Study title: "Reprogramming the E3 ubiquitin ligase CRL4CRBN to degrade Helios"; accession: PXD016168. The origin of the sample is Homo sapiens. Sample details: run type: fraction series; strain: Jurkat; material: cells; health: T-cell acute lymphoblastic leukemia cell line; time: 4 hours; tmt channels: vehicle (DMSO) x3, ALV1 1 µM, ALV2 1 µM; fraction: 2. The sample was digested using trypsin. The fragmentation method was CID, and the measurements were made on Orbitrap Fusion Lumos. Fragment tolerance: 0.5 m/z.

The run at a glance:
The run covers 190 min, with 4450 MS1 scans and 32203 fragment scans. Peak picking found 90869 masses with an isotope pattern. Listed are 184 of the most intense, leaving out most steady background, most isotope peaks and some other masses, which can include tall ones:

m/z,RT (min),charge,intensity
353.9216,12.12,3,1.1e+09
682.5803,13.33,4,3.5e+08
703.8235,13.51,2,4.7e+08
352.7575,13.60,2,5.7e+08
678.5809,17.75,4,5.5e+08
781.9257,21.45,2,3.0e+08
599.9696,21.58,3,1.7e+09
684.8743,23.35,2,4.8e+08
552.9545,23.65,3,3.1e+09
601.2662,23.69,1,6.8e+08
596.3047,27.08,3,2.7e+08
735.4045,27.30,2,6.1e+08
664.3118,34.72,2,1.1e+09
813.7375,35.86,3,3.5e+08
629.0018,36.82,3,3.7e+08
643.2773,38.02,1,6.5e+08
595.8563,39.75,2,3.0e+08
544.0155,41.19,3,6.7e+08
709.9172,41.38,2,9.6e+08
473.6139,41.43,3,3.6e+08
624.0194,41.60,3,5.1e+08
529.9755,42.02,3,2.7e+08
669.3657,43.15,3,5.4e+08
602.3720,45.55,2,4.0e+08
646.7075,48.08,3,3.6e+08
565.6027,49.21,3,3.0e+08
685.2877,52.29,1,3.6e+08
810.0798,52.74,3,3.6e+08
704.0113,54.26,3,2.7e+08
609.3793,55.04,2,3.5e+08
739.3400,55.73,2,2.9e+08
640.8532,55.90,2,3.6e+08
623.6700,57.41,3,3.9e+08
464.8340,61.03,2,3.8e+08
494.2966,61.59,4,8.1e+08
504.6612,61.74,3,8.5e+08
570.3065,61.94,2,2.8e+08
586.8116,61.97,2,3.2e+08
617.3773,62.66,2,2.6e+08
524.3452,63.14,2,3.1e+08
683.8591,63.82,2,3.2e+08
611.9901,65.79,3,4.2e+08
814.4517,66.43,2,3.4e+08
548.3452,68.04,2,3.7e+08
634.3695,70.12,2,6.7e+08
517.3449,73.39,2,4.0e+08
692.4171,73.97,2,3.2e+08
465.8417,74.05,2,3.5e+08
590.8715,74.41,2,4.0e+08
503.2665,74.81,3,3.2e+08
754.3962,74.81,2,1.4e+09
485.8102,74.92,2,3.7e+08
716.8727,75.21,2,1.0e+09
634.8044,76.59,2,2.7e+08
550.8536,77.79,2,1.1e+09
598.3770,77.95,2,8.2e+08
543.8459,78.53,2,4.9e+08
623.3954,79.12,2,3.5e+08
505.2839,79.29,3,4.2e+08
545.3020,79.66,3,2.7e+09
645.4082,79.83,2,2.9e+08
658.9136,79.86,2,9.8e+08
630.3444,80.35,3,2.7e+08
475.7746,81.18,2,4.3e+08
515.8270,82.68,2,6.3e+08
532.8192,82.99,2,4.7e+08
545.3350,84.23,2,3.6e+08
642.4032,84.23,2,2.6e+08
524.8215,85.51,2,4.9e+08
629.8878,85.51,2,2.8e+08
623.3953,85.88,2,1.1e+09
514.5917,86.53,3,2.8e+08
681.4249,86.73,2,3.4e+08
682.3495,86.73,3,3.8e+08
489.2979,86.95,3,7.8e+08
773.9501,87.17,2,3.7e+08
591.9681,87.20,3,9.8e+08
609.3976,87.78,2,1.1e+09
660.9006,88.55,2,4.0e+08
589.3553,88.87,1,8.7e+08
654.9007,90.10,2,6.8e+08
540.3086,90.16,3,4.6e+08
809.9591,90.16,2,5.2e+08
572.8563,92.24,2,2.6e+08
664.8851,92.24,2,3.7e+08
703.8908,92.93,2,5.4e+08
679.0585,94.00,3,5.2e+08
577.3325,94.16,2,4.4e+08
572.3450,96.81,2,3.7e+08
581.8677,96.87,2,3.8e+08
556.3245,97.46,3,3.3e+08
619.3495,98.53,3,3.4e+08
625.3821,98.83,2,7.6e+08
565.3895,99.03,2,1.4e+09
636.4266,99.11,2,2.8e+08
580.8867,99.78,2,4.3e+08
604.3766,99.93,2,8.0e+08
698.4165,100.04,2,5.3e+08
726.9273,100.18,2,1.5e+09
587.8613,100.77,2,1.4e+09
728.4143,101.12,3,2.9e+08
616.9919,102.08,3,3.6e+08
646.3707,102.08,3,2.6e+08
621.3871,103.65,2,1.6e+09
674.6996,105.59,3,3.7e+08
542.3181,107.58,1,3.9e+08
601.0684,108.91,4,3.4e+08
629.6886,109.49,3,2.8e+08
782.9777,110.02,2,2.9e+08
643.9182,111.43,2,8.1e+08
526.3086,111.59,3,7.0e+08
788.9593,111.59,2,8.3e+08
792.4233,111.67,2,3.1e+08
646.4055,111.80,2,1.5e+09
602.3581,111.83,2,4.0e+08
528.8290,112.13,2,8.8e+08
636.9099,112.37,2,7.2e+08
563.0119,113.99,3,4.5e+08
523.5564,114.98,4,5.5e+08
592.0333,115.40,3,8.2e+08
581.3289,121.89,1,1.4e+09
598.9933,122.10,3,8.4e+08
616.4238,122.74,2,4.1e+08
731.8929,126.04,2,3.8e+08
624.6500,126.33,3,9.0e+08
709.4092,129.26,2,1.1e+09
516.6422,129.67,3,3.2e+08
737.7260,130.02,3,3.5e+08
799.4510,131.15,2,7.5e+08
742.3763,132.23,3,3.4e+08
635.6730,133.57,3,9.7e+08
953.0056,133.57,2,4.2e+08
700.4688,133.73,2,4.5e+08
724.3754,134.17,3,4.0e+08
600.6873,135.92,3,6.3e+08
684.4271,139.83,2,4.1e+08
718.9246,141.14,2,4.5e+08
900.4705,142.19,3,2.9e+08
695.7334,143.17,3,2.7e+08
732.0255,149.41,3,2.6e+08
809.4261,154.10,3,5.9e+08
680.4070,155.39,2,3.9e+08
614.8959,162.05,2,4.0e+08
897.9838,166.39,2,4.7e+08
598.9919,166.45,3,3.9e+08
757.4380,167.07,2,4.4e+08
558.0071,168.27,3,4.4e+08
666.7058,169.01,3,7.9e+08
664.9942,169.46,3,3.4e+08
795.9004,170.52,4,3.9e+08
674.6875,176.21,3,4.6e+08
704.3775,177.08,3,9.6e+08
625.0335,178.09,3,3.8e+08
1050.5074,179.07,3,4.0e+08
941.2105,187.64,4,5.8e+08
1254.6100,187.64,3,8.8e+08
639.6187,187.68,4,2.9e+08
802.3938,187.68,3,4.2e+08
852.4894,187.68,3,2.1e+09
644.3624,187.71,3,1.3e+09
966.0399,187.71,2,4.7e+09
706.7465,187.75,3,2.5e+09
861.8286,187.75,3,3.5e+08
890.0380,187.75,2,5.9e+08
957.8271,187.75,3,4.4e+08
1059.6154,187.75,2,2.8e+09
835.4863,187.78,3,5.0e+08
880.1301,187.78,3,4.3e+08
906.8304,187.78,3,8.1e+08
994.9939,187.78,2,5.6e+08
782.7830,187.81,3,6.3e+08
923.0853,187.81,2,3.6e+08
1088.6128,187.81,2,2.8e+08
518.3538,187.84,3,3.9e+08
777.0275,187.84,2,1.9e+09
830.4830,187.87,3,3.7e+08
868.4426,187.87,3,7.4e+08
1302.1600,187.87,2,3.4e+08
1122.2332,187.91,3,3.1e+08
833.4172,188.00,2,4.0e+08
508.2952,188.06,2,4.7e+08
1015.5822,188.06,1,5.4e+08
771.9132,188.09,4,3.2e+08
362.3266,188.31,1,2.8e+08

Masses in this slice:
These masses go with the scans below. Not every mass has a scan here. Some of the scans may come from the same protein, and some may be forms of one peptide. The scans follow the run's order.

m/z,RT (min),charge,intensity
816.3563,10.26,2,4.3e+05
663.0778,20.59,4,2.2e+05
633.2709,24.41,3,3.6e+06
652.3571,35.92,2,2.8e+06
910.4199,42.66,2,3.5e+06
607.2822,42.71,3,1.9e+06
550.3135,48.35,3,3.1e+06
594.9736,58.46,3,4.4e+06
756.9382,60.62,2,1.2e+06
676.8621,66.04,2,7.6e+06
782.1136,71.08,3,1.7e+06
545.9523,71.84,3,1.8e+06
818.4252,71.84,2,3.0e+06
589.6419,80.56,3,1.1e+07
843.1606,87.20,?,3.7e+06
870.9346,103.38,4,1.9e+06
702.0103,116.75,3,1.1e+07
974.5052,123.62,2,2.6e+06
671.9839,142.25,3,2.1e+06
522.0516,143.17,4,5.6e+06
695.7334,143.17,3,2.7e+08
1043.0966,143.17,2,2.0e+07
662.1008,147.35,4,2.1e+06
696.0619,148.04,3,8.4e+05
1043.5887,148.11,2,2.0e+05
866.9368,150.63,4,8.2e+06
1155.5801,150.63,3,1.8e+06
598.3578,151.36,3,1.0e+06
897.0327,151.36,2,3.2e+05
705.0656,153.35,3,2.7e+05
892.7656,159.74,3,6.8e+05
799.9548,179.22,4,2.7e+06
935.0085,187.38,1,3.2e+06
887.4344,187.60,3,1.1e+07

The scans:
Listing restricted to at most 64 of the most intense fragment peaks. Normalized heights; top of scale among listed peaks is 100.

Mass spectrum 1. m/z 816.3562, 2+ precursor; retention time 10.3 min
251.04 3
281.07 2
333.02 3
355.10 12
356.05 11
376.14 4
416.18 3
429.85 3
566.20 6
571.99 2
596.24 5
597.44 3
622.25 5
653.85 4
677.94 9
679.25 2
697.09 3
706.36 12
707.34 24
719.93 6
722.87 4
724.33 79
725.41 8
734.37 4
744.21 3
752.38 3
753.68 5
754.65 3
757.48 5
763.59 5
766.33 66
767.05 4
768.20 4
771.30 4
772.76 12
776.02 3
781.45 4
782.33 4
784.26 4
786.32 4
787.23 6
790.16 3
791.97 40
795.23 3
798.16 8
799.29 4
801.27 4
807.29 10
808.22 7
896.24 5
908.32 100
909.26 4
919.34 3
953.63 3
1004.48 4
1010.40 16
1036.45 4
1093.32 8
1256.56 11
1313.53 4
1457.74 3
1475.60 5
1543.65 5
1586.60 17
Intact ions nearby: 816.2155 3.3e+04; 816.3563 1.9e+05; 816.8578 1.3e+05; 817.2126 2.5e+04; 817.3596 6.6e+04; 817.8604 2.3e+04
Ranking: unidentified

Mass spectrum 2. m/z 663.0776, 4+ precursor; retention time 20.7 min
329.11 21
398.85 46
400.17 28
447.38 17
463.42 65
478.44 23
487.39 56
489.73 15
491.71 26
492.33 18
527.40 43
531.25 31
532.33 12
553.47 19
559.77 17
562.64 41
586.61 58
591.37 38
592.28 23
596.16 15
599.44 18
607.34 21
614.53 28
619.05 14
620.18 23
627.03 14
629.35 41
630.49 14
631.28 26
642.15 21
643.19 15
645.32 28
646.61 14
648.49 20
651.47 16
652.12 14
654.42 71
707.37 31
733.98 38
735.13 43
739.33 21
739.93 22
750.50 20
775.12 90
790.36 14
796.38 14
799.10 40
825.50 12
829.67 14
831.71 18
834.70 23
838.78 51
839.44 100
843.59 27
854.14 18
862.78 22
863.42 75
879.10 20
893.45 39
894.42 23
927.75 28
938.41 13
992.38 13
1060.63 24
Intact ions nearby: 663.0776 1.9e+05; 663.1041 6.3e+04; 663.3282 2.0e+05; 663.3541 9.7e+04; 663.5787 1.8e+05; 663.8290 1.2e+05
Ranking:
1) [+229.1629]-HGTAAEEGAQERPLPTDEMAPGR [0.99]
From: AP-4 complex accessory subunit RUSC1 (RUSC1, Q9BVN2)
Fragment annotation: 329.11 is y3; 400.17 is y4; 531.25 is y5; 775.12 is y7; 487.39 is y9++; 735.13 is y13++; 799.10 is y14++; 834.70 is y15++; 863.42 is y16++; 927.75 is y17++; 992.38 is y18++; 596.16 is b4; 796.38 is b6; 398.85 is b6++; 463.42 is b7++; 491.71 is b8++; 527.40 is b9++; 591.37 is b10++; 733.98 is b12++; 838.78 is b14++; 532.33 is y5 isotope

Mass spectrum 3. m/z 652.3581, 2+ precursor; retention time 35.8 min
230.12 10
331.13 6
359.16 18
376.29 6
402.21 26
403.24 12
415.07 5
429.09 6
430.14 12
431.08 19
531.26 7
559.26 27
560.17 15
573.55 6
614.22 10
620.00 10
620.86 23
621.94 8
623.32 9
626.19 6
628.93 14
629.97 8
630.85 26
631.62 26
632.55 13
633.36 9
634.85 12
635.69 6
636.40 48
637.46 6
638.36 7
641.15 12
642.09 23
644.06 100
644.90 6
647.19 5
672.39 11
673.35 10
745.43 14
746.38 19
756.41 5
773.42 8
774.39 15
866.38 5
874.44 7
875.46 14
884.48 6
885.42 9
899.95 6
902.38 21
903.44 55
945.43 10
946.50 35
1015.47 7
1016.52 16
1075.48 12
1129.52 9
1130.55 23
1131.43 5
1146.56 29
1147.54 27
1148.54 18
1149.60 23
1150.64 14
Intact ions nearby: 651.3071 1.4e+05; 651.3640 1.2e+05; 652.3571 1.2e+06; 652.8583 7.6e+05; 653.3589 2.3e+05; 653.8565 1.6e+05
Ranking:
1) [+229.1629]-EAELTEINR [0.98]
From: 1-phosphatidylinositol 4,5-bisphosphate phosphodiesterase beta-3 (PLCB3, Q01970)
Fragment annotation: 745.43 is y6; 945.43 is y8; 359.16 is b1; 430.14 is b2; 559.26 is b3; 672.39 is b4; 773.42 is b5; 902.38 is b6; 1015.47 is b7; 1129.52 is b8; 614.22 is y5-H2O; 884.48 is b6-H2O; 331.13 is a1; 402.21 is y3 or a2

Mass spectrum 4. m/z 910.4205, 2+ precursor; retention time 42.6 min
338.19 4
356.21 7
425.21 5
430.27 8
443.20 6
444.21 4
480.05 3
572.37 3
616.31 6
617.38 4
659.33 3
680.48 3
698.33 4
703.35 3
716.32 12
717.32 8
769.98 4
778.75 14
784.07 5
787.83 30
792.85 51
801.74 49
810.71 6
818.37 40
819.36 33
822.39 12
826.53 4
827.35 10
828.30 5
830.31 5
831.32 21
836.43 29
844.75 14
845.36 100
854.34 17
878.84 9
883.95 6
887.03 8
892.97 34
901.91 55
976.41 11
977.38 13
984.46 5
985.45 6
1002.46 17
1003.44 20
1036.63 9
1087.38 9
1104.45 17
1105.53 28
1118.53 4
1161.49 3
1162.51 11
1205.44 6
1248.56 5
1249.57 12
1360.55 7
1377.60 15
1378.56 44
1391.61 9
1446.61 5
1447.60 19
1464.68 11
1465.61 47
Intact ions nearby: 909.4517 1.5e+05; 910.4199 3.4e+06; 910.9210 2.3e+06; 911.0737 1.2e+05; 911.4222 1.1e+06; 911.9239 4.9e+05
Ranking:
1) [+229.1629]-AEWSDSAQGSESHSL [0.99]
From: HLA class I histocompatibility antigen, alpha chain E (HLA-E, P13747)
Fragment annotation: 356.21 is y3; 443.20 is y4; 572.37 is y5; 659.33 is y6; 716.32 is y7; 1002.46 is y10; 430.27 is b2; 616.31 is b3; 703.35 is b4; 818.37 is b5; 976.41 is b7; 1104.45 is b8; 1161.49 is b9; 1248.56 is b10; 1377.60 is b11; 1464.68 is b12; 845.36 is b14++; 338.19 is y3-H2O; 425.21 is y4-H2O; 698.33 is y7-H2O; 827.35 is y8-NH3; 984.46 is y10-H2O; 985.45 is y10-NH3; 1360.55 is b11-NH3; 1446.61 is b12-H2O; 1447.60 is b12-NH3; 828.30 is y8-NH3 isotope

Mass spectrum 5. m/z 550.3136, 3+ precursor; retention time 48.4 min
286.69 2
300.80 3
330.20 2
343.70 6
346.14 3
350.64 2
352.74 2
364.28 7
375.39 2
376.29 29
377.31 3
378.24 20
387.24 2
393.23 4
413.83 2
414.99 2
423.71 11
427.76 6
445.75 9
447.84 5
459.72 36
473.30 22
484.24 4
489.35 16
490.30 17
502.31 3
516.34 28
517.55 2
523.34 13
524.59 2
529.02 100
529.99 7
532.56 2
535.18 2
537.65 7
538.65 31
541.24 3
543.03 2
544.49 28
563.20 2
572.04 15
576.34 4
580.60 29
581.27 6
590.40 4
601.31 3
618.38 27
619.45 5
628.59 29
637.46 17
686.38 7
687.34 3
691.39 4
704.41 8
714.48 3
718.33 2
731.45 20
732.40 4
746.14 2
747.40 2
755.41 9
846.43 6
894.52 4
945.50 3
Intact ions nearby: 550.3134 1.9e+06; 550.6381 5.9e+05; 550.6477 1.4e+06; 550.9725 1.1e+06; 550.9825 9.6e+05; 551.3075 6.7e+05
Ranking:
1) [+229.1629]-M[+15.9949]LQHYLQNK[+229.1629] [0.99]
From: Nucleoporin NUP188 (NUP188, Q5SRE5)
Fragment annotation: 376.29 is y1; 731.45 is y4; 894.52 is y5; 447.84 is y5++; 755.41 is b4; 378.24 is b4++; 459.72 is b5++; 714.48 is y4-NH3; 590.40 is a3; 473.30 is y2-NH3 or b2-NH3; 490.30 is y2 or b2; 516.34 is y6++ or b6++; 580.60 is y7++ or b7++; 618.38 is y3 or b3; 628.59 is b8-H2O++ or y8-NH3++; 544.49 is prec-H2O+++; 732.40 is y4 isotope

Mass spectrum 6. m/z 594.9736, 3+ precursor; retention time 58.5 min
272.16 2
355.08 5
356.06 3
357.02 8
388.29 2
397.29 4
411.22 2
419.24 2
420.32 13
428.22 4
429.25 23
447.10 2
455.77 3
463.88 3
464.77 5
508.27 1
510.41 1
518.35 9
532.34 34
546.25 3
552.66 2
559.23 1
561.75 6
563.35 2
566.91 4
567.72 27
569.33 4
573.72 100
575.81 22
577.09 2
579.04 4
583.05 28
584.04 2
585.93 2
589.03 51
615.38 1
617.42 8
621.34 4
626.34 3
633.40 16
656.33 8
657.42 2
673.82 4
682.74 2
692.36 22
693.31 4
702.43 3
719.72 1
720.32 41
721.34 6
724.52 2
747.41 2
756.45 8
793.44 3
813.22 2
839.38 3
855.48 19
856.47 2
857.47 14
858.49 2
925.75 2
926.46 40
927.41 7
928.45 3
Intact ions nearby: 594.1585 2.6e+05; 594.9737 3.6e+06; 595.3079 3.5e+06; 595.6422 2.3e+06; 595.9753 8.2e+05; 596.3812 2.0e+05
Ranking:
1) [+229.1629]-DYIAYAHSTIM[+15.9949]PR [0.99]
From: DNA replication licensing factor MCM4 (MCM4, P33991)
Fragment annotation: 272.16 is y2; 419.24 is y3; 532.34 is y4; 633.40 is y5; 857.47 is y7; 429.25 is y7++; 464.77 is y8++; 546.25 is y9++; 508.27 is b2; 621.34 is b3; 692.36 is b4; 855.48 is b5; 926.46 is b6; 463.88 is b6++; 575.81 is b8++; 626.34 is b9++; 756.45 is b11++; 720.32 is y6 or y12++; 589.03 is prec-H2O+++; 693.31 is b4 isotope; 856.47 is b5 isotope; 858.49 is y7 isotope; 927.41 is b6 isotope

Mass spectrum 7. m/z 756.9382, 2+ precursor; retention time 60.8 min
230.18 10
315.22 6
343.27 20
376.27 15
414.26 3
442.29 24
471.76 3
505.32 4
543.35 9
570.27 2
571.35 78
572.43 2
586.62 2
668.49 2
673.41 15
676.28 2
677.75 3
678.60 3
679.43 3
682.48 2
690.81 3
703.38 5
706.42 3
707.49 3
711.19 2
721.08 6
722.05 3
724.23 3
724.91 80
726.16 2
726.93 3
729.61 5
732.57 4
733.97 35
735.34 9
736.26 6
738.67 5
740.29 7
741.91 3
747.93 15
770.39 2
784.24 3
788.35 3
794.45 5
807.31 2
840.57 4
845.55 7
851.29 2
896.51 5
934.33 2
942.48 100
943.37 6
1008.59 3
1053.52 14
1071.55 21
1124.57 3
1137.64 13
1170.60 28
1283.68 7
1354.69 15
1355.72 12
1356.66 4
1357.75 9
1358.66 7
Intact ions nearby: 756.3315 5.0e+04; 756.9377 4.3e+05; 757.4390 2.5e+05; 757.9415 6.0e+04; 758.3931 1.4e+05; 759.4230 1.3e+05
Ranking:
1) [+229.1629]-LVEPGS[+27.9949]PAEK[+229.1629] [0.90]
From: Na(+)/H(+) exchange regulatory cofactor NHE-RF1 (NHERF1, O14745)
Fragment annotation: 376.27 is y1; 505.32 is y2; 673.41 is y4; 788.35 is y5; 845.55 is y6; 942.48 is y7; 471.76 is y7++; 1071.55 is y8; 1170.60 is y9; 343.27 is b1; 442.29 is b2; 571.35 is b3; 668.49 is b4; 840.57 is b6; 1008.59 is b8; 1137.64 is b9; 770.39 is y5-H2O; 1053.52 is y8-H2O; 315.22 is a1; 543.35 is a3; 747.93 is prec-H2O++; 572.43 is b3 isotope; 943.37 is y7 isotope

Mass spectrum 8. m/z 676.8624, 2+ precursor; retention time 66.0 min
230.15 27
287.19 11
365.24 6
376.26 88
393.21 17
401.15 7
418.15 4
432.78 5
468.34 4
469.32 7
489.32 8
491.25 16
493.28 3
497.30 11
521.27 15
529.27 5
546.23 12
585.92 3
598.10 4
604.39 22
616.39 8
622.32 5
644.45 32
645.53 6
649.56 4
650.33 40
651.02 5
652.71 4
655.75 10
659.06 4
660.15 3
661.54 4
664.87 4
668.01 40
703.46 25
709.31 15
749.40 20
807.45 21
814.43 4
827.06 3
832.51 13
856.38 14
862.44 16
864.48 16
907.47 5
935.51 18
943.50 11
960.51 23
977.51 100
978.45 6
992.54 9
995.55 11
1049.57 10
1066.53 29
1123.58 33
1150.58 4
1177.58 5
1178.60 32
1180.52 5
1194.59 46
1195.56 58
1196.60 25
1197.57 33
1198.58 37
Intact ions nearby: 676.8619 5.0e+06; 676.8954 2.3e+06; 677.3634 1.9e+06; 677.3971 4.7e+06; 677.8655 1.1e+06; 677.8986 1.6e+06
Ranking:
1) [+229.1629]-GPLFYGAGGER [0.99]
From: Serine/threonine-protein phosphatase 2A regulatory subunit B'' subunit beta (PPP2R3B, Q9Y5P8)
Fragment annotation: 418.15 is y4; 489.32 is y5; 546.23 is y6; 709.31 is y7; 856.38 is y8; 1066.53 is y10; 287.19 is b1; 497.30 is b3; 644.45 is b4; 807.45 is b5; 864.48 is b6; 935.51 is b7; 992.54 is b8; 1049.57 is b9; 1178.60 is b10; 401.15 is y4-NH3; 529.27 is y6-NH3; 469.32 is a3; 616.39 is a4; 907.47 is a7; 1150.58 is a10; 668.01 is prec-H2O++; 645.53 is b4 isotope

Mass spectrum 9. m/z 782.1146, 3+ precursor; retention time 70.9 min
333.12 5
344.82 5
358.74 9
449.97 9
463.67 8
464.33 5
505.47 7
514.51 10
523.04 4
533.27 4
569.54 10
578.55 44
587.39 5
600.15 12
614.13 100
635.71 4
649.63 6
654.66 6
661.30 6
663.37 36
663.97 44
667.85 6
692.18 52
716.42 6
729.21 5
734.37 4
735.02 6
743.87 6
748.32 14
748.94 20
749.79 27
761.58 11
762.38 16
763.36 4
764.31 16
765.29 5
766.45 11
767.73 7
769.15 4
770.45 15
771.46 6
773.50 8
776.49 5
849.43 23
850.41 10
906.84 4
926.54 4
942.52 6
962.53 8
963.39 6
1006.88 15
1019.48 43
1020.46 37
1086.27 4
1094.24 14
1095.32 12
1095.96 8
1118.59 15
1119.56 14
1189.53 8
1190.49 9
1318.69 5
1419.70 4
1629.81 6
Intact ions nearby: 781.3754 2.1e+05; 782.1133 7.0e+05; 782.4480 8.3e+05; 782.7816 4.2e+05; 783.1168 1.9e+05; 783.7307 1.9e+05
Ranking:
1) [+229.1629]-K[+229.1629]EPLTQAVGLSTQAEGTR [0.99]
From: Nucleoporin NUP188 (NUP188, Q5SRE5)
Fragment annotation: 333.12 is y3; 533.27 is y5; 661.30 is y6; 762.38 is y7; 849.43 is y8; 962.53 is y9; 1019.48 is y10; 1118.59 is y11; 1189.53 is y12; 766.45 is y15++; 587.39 is b1; 716.42 is b2; 358.74 is b2++; 926.54 is b4; 514.51 is b5++; 578.55 is b6++; 614.13 is b7++; 663.37 is b8++; 692.18 is b9++; 748.94 is b10++; 906.84 is b13++; 1006.88 is b15++; 569.54 is b6-H2O++; 763.36 is y7 isotope; 850.41 is y8 isotope; 963.39 is y9 isotope

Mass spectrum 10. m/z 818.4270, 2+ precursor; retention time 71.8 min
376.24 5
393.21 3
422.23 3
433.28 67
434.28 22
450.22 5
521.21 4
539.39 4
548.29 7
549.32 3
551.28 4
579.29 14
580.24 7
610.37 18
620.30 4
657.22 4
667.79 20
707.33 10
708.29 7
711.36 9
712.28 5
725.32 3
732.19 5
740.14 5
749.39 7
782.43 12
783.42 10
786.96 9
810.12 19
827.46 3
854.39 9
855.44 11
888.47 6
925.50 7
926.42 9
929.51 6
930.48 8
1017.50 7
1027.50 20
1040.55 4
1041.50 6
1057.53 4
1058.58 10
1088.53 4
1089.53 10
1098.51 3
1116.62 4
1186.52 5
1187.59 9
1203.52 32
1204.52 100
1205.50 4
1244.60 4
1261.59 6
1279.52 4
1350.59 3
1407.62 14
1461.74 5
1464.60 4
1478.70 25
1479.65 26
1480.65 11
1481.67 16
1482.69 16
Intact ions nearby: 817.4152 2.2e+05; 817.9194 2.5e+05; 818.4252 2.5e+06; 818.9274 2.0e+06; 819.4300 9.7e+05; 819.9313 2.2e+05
Ranking:
1) [+229.1629]-GYEQFAYDGK[+229.1629] [0.99]
From: HLA class I histocompatibility antigen, alpha chain E (HLA-E, P13747)
Fragment annotation: 376.24 is y1; 433.28 is y2; 548.29 is y3; 711.36 is y4; 782.43 is y5; 929.51 is y6; 1057.53 is y7; 450.22 is b2; 579.29 is b3; 707.33 is b4; 854.39 is b5; 925.50 is b6; 1088.53 is b7; 1203.52 is b8; 1040.55 is y7-NH3; 422.23 is a2; 551.28 is a3; 434.28 is y2 isotope; 549.32 is y3 isotope; 712.28 is y4 isotope

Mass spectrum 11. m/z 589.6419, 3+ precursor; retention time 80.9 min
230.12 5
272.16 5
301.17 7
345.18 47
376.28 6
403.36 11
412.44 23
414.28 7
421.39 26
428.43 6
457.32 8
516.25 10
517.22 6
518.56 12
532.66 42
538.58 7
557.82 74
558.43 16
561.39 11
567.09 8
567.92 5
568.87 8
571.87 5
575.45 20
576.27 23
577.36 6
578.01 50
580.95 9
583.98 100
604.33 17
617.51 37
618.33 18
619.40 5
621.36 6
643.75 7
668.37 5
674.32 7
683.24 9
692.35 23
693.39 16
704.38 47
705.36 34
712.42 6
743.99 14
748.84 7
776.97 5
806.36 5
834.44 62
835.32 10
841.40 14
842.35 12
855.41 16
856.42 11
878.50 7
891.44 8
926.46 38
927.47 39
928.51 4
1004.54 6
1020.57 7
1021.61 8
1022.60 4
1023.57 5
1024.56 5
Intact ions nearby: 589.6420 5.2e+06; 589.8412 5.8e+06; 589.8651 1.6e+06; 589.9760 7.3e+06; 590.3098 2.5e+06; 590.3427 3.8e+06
Compared with scan 6, this peptide measures about 16.00 Da lighter. The peaks in common include that scan's b3, b4, b5, b6, b8++ and y2. Moved by the same mass, divided by the ion's charge: scan 6's y4 to 516.25, y7 to 841.40, y7++ to 421.39.
Ranking:
1) [+229.1629]-DYIAYAHSTIMPR [0.99]
From: DNA replication licensing factor MCM4 (MCM4, P33991)
Fragment annotation: 272.16 is y2; 516.25 is y4; 704.38 is y6; 841.40 is y7; 421.39 is y7++; 345.18 is b1; 621.36 is b3; 692.35 is b4; 855.41 is b5; 926.46 is b6; 532.66 is b7++; 576.27 is b8++; 683.24 is b10++; 617.51 is y5 or b9-H2O++; 583.98 is prec-H2O+++

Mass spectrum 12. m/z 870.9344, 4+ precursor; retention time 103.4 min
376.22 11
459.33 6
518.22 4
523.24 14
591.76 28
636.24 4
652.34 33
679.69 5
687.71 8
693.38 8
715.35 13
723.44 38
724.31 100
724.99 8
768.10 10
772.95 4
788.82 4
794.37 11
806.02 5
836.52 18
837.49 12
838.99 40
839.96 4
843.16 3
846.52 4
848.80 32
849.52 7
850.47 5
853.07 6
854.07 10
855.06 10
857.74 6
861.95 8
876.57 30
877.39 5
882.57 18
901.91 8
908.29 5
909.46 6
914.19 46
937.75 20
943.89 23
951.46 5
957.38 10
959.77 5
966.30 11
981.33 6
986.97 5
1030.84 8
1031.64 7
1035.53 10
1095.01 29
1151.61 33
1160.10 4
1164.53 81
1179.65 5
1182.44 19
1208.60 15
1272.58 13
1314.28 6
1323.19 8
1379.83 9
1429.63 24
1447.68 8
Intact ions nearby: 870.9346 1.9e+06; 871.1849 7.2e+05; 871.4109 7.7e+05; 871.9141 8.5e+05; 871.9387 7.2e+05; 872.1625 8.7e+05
Ranking:
1) [+229.1629]-QPSK[+229.1629]EEEEEEEEEQLNQTLAEM[+15.9949]K[+229.1629] [0.99]
From: pre-rRNA 2'-O-ribose RNA methyltransferase FTSJ3 (FTSJ3, Q8IY81)
Fragment annotation: 376.22 is y1; 523.24 is y2; 652.34 is y3; 723.44 is y4; 836.52 is y5; 1179.65 is y8; 772.95 is b9++; 901.91 is b11++; 966.30 is b12++; 1095.01 is b14++; 1151.61 is b15++; 1208.60 is b16++; 1272.58 is b17++; 1323.19 is b18++; 1379.83 is b19++; 882.57 is b4-NH3; 957.38 is b12-H2O++; 1314.28 is b18-H2O++

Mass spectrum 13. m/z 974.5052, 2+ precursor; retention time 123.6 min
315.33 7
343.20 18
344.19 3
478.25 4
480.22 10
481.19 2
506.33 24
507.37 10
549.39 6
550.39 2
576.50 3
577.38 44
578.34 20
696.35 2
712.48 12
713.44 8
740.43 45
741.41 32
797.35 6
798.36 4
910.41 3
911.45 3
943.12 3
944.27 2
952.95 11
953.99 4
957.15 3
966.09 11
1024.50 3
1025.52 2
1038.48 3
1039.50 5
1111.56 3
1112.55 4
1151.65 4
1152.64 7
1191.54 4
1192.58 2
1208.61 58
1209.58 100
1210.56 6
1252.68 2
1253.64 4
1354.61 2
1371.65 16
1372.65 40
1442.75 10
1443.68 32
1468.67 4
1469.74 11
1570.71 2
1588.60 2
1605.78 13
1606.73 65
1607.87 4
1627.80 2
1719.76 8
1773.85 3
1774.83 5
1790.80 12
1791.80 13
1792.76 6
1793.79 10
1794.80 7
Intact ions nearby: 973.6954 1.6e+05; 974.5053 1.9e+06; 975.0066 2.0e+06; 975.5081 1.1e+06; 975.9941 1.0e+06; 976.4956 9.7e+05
Ranking:
1) [+229.1629]-IYAYPSNITSETGFR [0.99]
From: Transmembrane protein 192 (TMEM192, Q8IY95)
Fragment annotation: 480.22 is y4; 696.35 is y6; 797.35 is y7; 910.41 is y8; 1024.50 is y9; 1111.56 is y10; 1208.61 is y11; 1371.65 is y12; 1442.75 is y13; 1605.78 is y14; 343.20 is b1; 506.33 is b2; 577.38 is b3; 740.43 is b4; 1038.48 is b7; 1151.65 is b8; 1252.68 is b9; 1468.67 is b11; 1773.85 is b14; 1191.54 is y11-NH3; 1354.61 is y12-NH3; 315.33 is a1; 478.25 is a2; 549.39 is a3; 712.48 is a4; 481.19 is y4 isotope; 507.37 is b2 isotope; 578.34 is b3 isotope; 1025.52 is y9 isotope; 1192.58 is y11-NH3 isotope

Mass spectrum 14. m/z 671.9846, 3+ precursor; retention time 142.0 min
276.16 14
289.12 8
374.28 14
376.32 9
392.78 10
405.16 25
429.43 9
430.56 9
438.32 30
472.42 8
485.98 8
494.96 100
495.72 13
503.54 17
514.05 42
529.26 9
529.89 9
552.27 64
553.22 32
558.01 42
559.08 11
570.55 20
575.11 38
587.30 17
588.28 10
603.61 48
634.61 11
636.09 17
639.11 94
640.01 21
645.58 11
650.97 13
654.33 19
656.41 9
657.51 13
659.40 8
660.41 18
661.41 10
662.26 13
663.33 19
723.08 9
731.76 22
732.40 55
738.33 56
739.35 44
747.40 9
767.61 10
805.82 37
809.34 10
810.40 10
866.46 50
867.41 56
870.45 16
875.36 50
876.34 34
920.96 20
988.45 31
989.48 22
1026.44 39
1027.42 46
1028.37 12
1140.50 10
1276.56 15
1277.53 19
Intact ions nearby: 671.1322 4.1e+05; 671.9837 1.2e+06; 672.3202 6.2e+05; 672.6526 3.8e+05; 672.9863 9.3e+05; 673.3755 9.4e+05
Ranking:
1) [+229.1629]-ELDC[+57.0215]QLC[+57.0215]GAWFETR [0.99]
From: Isoform 3 of Protein Wiz (WIZ, O95785-3)
Fragment annotation: 276.16 is y2; 405.16 is y3; 552.27 is y4; 738.33 is y5; 809.34 is y6; 866.46 is y7; 1026.44 is y8; 514.05 is y8++; 570.55 is y9++; 634.61 is y10++; 472.42 is b2; 587.30 is b3; 747.40 is b4; 875.36 is b5; 988.45 is b6; 575.11 is b7++; 603.61 is b8++; 1276.56 is b9; 639.11 is b9++; 731.76 is b10++; 805.82 is b11++; 553.22 is y4 isotope; 876.34 is b5 isotope; 989.48 is b6 isotope

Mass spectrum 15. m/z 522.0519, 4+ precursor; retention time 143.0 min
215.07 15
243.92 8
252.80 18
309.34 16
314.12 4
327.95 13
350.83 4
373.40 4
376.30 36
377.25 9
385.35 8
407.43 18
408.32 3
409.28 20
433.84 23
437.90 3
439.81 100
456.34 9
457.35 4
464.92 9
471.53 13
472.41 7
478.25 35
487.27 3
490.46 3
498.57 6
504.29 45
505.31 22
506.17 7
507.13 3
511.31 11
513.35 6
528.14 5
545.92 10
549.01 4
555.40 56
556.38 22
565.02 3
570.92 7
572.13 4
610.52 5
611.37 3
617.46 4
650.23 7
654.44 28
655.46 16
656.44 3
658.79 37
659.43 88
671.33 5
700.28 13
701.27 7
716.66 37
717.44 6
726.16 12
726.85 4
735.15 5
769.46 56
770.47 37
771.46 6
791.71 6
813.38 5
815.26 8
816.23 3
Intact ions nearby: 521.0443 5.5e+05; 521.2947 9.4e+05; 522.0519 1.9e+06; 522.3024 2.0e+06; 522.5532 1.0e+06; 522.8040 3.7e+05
Ranking:
1) [+229.1629]-LLVVDPETDEQLQK[+229.1629] [0.99]
From: Na(+)/H(+) exchange regulatory cofactor NHE-RF1 (NHERF1, O14745)
Fragment annotation: 376.30 is y1; 504.29 is y2; 252.80 is y2++; 617.46 is y3; 309.34 is y3++; 545.92 is y7++; 658.79 is y9++; 716.66 is y10++; 456.34 is b2; 555.40 is b3; 654.44 is b4; 327.95 is b4++; 769.46 is b5; 487.27 is y2-NH3; 377.25 is y1 isotope; 457.35 is b2 isotope; 556.38 is b3 isotope; 655.46 is b4 isotope

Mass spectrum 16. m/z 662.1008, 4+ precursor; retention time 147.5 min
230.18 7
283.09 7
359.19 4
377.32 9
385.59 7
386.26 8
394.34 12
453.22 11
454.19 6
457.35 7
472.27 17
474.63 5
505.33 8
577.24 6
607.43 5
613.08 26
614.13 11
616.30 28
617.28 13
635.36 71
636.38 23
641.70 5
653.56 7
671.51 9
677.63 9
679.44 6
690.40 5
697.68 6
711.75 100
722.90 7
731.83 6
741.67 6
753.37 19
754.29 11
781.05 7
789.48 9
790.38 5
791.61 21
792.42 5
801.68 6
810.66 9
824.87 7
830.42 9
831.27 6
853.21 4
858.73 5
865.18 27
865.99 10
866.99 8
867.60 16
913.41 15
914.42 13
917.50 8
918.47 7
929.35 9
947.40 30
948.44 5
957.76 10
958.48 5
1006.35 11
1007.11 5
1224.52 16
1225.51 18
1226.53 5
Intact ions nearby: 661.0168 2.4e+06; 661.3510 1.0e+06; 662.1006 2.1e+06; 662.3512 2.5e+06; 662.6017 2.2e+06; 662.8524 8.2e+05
Ranking:
1) [+229.1629]-ELYPGQFK[+229.1629]PTIC[+57.0215]HYFMR [0.99]
From: NAD-dependent protein deacetylase sirtuin-2 (SIRT2, Q8IXJ6)
Fragment annotation: 453.22 is y3; 616.30 is y4; 753.37 is y5; 377.32 is y5++; 913.41 is y6; 457.35 is y6++; 1224.52 is y9; 613.08 is y9++; 791.61 is y10++; 865.18 is y11++; 929.35 is y12++; 957.76 is y13++; 1006.35 is y14++; 359.19 is b1; 472.27 is b2; 635.36 is b3; 789.48 is b5; 917.50 is b6; 711.75 is b8++; 810.66 is b10++; 947.40 is b12++; 677.63 is b13+++; 607.43 is a3; 617.28 is y4 isotope; 636.38 is b3 isotope; 754.29 is y5 isotope; 790.38 is b5 isotope

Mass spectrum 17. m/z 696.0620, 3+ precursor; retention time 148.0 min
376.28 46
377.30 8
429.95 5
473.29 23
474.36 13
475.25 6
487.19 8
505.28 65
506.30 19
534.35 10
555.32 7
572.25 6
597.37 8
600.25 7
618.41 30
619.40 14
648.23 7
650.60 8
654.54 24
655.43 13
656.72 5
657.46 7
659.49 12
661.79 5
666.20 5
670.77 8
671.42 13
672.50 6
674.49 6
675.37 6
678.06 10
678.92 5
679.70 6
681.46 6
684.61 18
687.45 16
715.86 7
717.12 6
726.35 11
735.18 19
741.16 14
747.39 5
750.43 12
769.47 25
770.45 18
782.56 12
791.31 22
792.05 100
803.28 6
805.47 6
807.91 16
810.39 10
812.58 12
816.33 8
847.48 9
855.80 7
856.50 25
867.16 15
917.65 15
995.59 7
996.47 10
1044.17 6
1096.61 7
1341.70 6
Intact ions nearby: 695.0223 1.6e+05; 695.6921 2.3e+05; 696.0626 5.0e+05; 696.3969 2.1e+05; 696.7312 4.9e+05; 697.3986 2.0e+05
Against scan 15, this peptide measures about 0.99 Da heavier. Shared peaks include scan 15's b3, b4, b5, y1 and y10++.
Ranking:
1) [+229.1629]-LLVVDPETDEQLQ[+0.9840]K[+229.1629] [0.99]
From: Na(+)/H(+) exchange regulatory cofactor NHE-RF1 (NHERF1, O14745)
Fragment annotation: 376.28 is y1; 505.28 is y2; 618.41 is y3; 659.49 is y9++; 717.12 is y10++; 816.33 is y12++; 555.32 is b3; 654.54 is b4; 769.47 is b5; 995.59 is b7; 1096.61 is b8; 670.77 is b10++; 735.18 is b11++; 791.31 is b12++; 597.37 is b9-H2O++; 782.56 is b12-H2O++; 377.30 is y1 isotope; 506.30 is y2 isotope; 619.40 is y3 isotope; 655.43 is b4 isotope

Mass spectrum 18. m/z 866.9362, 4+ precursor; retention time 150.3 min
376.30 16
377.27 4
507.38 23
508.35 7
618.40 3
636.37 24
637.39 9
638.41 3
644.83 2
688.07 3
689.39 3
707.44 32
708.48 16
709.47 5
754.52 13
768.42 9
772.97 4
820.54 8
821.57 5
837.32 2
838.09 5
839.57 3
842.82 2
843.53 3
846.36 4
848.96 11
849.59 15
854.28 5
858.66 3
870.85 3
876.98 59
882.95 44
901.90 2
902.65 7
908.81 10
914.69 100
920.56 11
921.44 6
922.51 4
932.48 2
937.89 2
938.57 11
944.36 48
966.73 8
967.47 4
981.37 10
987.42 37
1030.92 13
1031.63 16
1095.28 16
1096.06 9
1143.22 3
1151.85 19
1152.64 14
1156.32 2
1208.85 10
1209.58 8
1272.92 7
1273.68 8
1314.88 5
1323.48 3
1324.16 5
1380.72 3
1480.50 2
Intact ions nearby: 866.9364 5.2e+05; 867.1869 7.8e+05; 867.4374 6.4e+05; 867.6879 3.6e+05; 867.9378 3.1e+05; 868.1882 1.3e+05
Compared with scan 12, the neutral mass is about 15.99 Da lighter. Shared peaks include scan 12's b9++, b11++, b12++, b14++, b15++, b16++, b17++ and y1. Moved by the same mass: that scan's y2 to 507.38, y3 to 636.37, y4 to 707.44, y5 to 820.54.
Ranking:
1) [+229.1629]-QPSK[+229.1629]EEEEEEEEEQLNQTLAEMK[+229.1629] [0.99]
From: pre-rRNA 2'-O-ribose RNA methyltransferase FTSJ3 (FTSJ3, Q8IY81)
Fragment annotation: 376.30 is y1; 507.38 is y2; 636.37 is y3; 707.44 is y4; 820.54 is y5; 772.97 is b9++; 901.90 is b11++; 966.73 is b12++; 1095.28 is b14++; 1151.85 is b15++; 1208.85 is b16++; 1272.92 is b17++; 618.40 is y3-H2O; 689.39 is y4-H2O; 377.27 is y1 isotope; 508.35 is y2 isotope; 637.39 is y3 isotope; 821.57 is y5 isotope

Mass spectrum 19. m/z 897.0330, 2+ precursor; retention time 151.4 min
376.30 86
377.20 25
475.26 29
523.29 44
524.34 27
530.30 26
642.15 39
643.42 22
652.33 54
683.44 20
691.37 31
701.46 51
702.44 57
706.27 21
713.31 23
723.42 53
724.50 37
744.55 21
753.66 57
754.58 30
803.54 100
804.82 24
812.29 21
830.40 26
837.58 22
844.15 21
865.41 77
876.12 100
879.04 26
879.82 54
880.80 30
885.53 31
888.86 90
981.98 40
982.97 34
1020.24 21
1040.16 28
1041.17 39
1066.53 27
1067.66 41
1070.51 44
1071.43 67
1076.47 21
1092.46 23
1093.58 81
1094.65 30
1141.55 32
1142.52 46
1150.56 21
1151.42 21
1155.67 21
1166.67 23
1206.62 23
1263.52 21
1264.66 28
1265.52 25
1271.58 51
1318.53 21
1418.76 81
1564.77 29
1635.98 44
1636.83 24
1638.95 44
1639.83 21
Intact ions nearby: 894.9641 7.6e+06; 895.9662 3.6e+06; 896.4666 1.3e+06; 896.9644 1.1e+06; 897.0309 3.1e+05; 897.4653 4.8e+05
Ranking:
1) [+229.1629]-NNGIVSYDLLVK[+229.1629] [0.90]
From: Mitochondrial ribonuclease P catalytic subunit (PRORP, O15091)
Fragment annotation: 376.30 is y1; 475.26 is y2; 701.46 is y4; 1066.53 is y7; 1092.46 is b8; 1318.53 is b10; 683.44 is y4-H2O; 888.86 is prec-NH3++; 377.20 is y1 isotope

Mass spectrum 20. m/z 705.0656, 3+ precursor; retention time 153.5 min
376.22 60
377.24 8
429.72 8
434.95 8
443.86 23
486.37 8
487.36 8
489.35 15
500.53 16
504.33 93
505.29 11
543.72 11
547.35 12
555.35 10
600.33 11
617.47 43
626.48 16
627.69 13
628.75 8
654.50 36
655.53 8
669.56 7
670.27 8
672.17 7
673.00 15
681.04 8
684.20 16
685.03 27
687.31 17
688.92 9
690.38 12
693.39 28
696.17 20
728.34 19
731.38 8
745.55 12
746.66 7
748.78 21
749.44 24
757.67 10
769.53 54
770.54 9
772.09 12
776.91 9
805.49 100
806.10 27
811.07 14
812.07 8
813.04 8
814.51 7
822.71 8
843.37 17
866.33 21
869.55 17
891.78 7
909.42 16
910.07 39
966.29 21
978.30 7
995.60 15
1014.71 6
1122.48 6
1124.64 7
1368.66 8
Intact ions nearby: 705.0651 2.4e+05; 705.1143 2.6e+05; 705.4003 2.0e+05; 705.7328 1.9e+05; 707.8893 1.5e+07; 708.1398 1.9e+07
Compared with scan 15, this peptide measures about 28.00 Da heavier. Recurring here: scan 15's b3, b4, b5, y1, y2 and y3. Moved by the same mass, divided by the ion's charge: that scan's y9++ to 673.00.
Ranking:
1) [+229.1629]-LLVVDPET[+27.9949]DEQLQK[+229.1629] [0.90]
From: Na(+)/H(+) exchange regulatory cofactor NHE-RF1 (NHERF1, O14745)
Fragment annotation: 376.22 is y1; 504.33 is y2; 617.47 is y3; 745.55 is y4; 673.00 is y9++; 555.35 is b3; 654.50 is b4; 769.53 is b5; 995.60 is b7; 1124.64 is b8; 1368.66 is b10; 685.03 is b10++; 748.78 is b11++; 805.49 is b12++; 869.55 is b13++; 486.37 is y2-H2O; 487.36 is y2-NH3; 489.35 is b7-H2O++; 626.48 is a4; 377.24 is y1 isotope; 505.29 is y2 isotope; 655.53 is b4 isotope; 746.66 is y4 isotope; 770.54 is b5 isotope

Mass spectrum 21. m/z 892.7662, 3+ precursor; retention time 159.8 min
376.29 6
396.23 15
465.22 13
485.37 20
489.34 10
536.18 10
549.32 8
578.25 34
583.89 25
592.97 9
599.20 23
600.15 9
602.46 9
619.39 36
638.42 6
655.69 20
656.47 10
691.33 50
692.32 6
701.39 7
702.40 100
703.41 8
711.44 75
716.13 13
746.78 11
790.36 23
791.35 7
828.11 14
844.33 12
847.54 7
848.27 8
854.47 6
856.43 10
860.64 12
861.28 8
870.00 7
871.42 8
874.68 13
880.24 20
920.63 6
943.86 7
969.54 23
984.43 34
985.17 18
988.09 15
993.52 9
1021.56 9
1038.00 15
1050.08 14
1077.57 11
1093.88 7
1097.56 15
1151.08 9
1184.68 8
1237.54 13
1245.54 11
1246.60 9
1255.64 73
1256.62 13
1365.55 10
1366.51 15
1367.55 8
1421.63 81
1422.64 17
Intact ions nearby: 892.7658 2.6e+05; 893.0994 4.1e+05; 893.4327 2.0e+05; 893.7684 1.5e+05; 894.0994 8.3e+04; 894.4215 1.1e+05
Ranking:
1) [+229.1629]-M[+15.9949]PEVPGLQSAPSC[+57.0215]WTVLC[+57.0215]QDR [0.99]
From: Vacuolar protein sorting-associated protein 16 homolog (VPS16, Q9H269)
Fragment annotation: 578.25 is y4; 691.33 is y5; 790.36 is y6; 1077.57 is y8; 1237.54 is y9; 1421.63 is y11; 711.44 is y11++; 746.78 is y12++; 854.47 is y14++; 988.09 is y17++; 702.40 is b4; 856.43 is b6; 969.54 is b7; 1097.56 is b8; 549.32 is b8++; 1184.68 is b9; 592.97 is b9++; 1255.64 is b10; 943.86 is b15++; 993.52 is b16++; 1050.08 is b17++; 984.43 is b16-H2O++; 619.39 is y9++ or b10-H2O++; 692.32 is y5 isotope; 703.41 is b4 isotope; 1256.62 is b10 isotope; 1422.64 is y11 isotope

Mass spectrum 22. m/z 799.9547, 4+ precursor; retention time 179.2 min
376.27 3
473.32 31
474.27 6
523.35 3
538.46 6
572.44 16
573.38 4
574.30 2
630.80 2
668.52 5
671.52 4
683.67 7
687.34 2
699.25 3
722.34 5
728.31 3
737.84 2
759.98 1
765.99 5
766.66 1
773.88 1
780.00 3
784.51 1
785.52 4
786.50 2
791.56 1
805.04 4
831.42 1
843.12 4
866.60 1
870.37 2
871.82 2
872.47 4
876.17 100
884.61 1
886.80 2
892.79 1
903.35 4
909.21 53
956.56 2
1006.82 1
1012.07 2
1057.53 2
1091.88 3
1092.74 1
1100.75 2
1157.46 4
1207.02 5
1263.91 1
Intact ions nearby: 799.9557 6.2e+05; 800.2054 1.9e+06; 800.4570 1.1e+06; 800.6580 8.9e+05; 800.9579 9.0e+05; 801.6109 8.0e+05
Ranking:
1) [+229.1629]-LPDYK[+229.1629]PYPM[+15.9949]YPATTSLVNVVPK[+229.1629] [0.99]
From: Cyclin-dependent kinase 5 (CDK5, Q00535)
Fragment annotation: 376.27 is y1; 473.32 is y2; 572.44 is y3; 671.52 is y4; 785.52 is y5; 538.46 is b5++; 668.52 is b7++; 474.27 is y2 isotope; 573.38 is y3 isotope; 786.50 is y5 isotope

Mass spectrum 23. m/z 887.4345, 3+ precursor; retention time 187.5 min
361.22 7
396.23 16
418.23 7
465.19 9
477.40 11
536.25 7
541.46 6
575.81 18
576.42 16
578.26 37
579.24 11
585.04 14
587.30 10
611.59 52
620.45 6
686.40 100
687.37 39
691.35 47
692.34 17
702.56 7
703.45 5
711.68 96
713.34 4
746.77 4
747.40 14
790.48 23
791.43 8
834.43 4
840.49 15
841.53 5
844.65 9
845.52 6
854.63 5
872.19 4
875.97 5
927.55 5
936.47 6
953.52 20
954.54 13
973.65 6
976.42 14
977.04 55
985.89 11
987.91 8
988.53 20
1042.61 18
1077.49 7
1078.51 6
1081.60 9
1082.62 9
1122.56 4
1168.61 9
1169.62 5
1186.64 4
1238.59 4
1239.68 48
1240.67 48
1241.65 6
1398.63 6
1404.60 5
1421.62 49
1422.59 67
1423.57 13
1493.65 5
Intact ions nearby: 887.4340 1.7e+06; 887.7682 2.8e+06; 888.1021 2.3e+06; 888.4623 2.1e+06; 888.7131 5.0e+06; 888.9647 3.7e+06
Relative to scan 21, this peptide measures about 16.00 Da lighter. Shared peaks include that scan's y4, y5, y8, y11, y11++, y12++, y14++ and y17++. Shifted by that mass: that scan's b4 to 686.40, b6 to 840.49, b7 to 953.52, b8 to 1081.60, b9 to 1168.61.
Ranking:
1) [+229.1629]-MPEVPGLQSAPSC[+57.0215]WTVLC[+57.0215]QDR [0.99]
From: Vacuolar protein sorting-associated protein 16 homolog (VPS16, Q9H269)
Fragment annotation: 418.23 is y3; 578.26 is y4; 691.35 is y5; 1077.49 is y8; 1421.62 is y11; 711.68 is y11++; 746.77 is y12++; 854.63 is y14++; 987.91 is y17++; 361.22 is b1; 587.30 is b3; 686.40 is b4; 840.49 is b6; 953.52 is b7; 477.40 is b7++; 1081.60 is b8; 1168.61 is b9; 585.04 is b9++; 1239.68 is b10; 620.45 is b10++; 985.89 is b16++; 1404.60 is y11-NH3; 611.59 is b10-H2O++; 976.42 is b16-H2O++; 790.48 is y6 or y13++; 579.24 is y4 isotope; 687.37 is b4 isotope; 692.34 is y5 isotope; 841.53 is b6 isotope; 954.54 is b7 isotope; 1169.62 is b9 isotope

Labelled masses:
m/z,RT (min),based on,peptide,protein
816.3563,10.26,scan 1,not assigned,-
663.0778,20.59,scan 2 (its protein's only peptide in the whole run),[+229.1629]-HGTAAEEGAQERPLPTDEMAPGR,RUSC1 (rests on one peptide)
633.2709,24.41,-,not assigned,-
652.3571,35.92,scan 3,[+229.1629]-EAELTEINR,PLCB3
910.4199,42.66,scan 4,[+229.1629]-AEWSDSAQGSESHSL,HLA-E
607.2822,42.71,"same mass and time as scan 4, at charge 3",[+229.1629]-AEWSDSAQGSESHSL,HLA-E
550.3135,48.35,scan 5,[+229.1629]-M[+15.9949]LQHYLQNK[+229.1629],NUP188
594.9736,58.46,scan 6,[+229.1629]-DYIAYAHSTIM[+15.9949]PR,MCM4
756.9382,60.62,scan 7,[+229.1629]-LVEPGS[+27.9949]PAEK[+229.1629],NHERF1
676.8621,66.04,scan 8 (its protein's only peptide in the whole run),[+229.1629]-GPLFYGAGGER,PPP2R3B (rests on one peptide)
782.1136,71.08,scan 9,[+229.1629]-K[+229.1629]EPLTQAVGLSTQAEGTR,NUP188
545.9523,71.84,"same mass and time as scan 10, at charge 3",[+229.1629]-GYEQFAYDGK[+229.1629],HLA-E
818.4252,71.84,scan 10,[+229.1629]-GYEQFAYDGK[+229.1629],HLA-E
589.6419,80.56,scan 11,[+229.1629]-DYIAYAHSTIMPR,MCM4
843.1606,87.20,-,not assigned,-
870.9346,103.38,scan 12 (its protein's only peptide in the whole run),[+229.1629]-QPSK[+229.1629]EEEEEEEEEQLNQTLAEM[+15.9949]K[+229.1629],FTSJ3 (rests on one peptide)
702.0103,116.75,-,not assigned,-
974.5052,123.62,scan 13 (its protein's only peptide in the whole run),[+229.1629]-IYAYPSNITSETGFR,TMEM192 (rests on one peptide)
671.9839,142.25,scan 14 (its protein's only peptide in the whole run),[+229.1629]-ELDC[+57.0215]QLC[+57.0215]GAWFETR,WIZ (rests on one peptide)
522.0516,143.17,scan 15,[+229.1629]-LLVVDPETDEQLQK[+229.1629],NHERF1
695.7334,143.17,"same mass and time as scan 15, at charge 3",[+229.1629]-LLVVDPETDEQLQK[+229.1629],NHERF1
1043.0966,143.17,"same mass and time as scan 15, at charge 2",[+229.1629]-LLVVDPETDEQLQK[+229.1629],NHERF1
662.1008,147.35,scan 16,[+229.1629]-ELYPGQFK[+229.1629]PTIC[+57.0215]HYFMR,SIRT2
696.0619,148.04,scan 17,[+229.1629]-LLVVDPETDEQLQ[+0.9840]K[+229.1629],NHERF1
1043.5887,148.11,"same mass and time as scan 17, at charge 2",[+229.1629]-LLVVDPETDEQLQ[+0.9840]K[+229.1629],NHERF1
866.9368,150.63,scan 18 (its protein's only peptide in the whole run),[+229.1629]-QPSK[+229.1629]EEEEEEEEEQLNQTLAEMK[+229.1629],FTSJ3 (rests on one peptide)
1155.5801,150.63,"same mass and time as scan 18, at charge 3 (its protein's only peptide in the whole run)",[+229.1629]-QPSK[+229.1629]EEEEEEEEEQLNQTLAEMK[+229.1629],FTSJ3 (rests on one peptide)
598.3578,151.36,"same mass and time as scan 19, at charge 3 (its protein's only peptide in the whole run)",[+229.1629]-NNGIVSYDLLVK[+229.1629],PRORP (rests on one peptide)
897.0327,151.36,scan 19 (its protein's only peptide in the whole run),[+229.1629]-NNGIVSYDLLVK[+229.1629],PRORP (rests on one peptide)
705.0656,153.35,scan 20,[+229.1629]-LLVVDPET[+27.9949]DEQLQK[+229.1629],NHERF1
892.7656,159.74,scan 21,[+229.1629]-M[+15.9949]PEVPGLQSAPSC[+57.0215]WTVLC[+57.0215]QDR,VPS16
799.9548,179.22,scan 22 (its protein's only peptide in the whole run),[+229.1629]-LPDYK[+229.1629]PYPM[+15.9949]YPATTSLVNVVPK[+229.1629],CDK5 (rests on one peptide)
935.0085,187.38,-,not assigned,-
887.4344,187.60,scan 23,[+229.1629]-MPEVPGLQSAPSC[+57.0215]WTVLC[+57.0215]QDR,VPS16

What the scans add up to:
- Scans 4 and 10: 2 peptides of HLA class I histocompatibility antigen, alpha chain E (HLA-E, P13747). These scans cover residues 133-142 and 344-358 of its 358 residues.
- Scans 5 and 9: 2 peptides of Nucleoporin NUP188 (NUP188, Q5SRE5). These scans cover residues 1497-1505 and 1628-1645 of its 1749 residues.
- Scans 7, 15, 17 and 20: 2 peptides of Na(+)/H(+) exchange regulatory cofactor NHE-RF1 (NHERF1, O14745). These scans cover residues 41-50 and 88-101 of its 358 residues.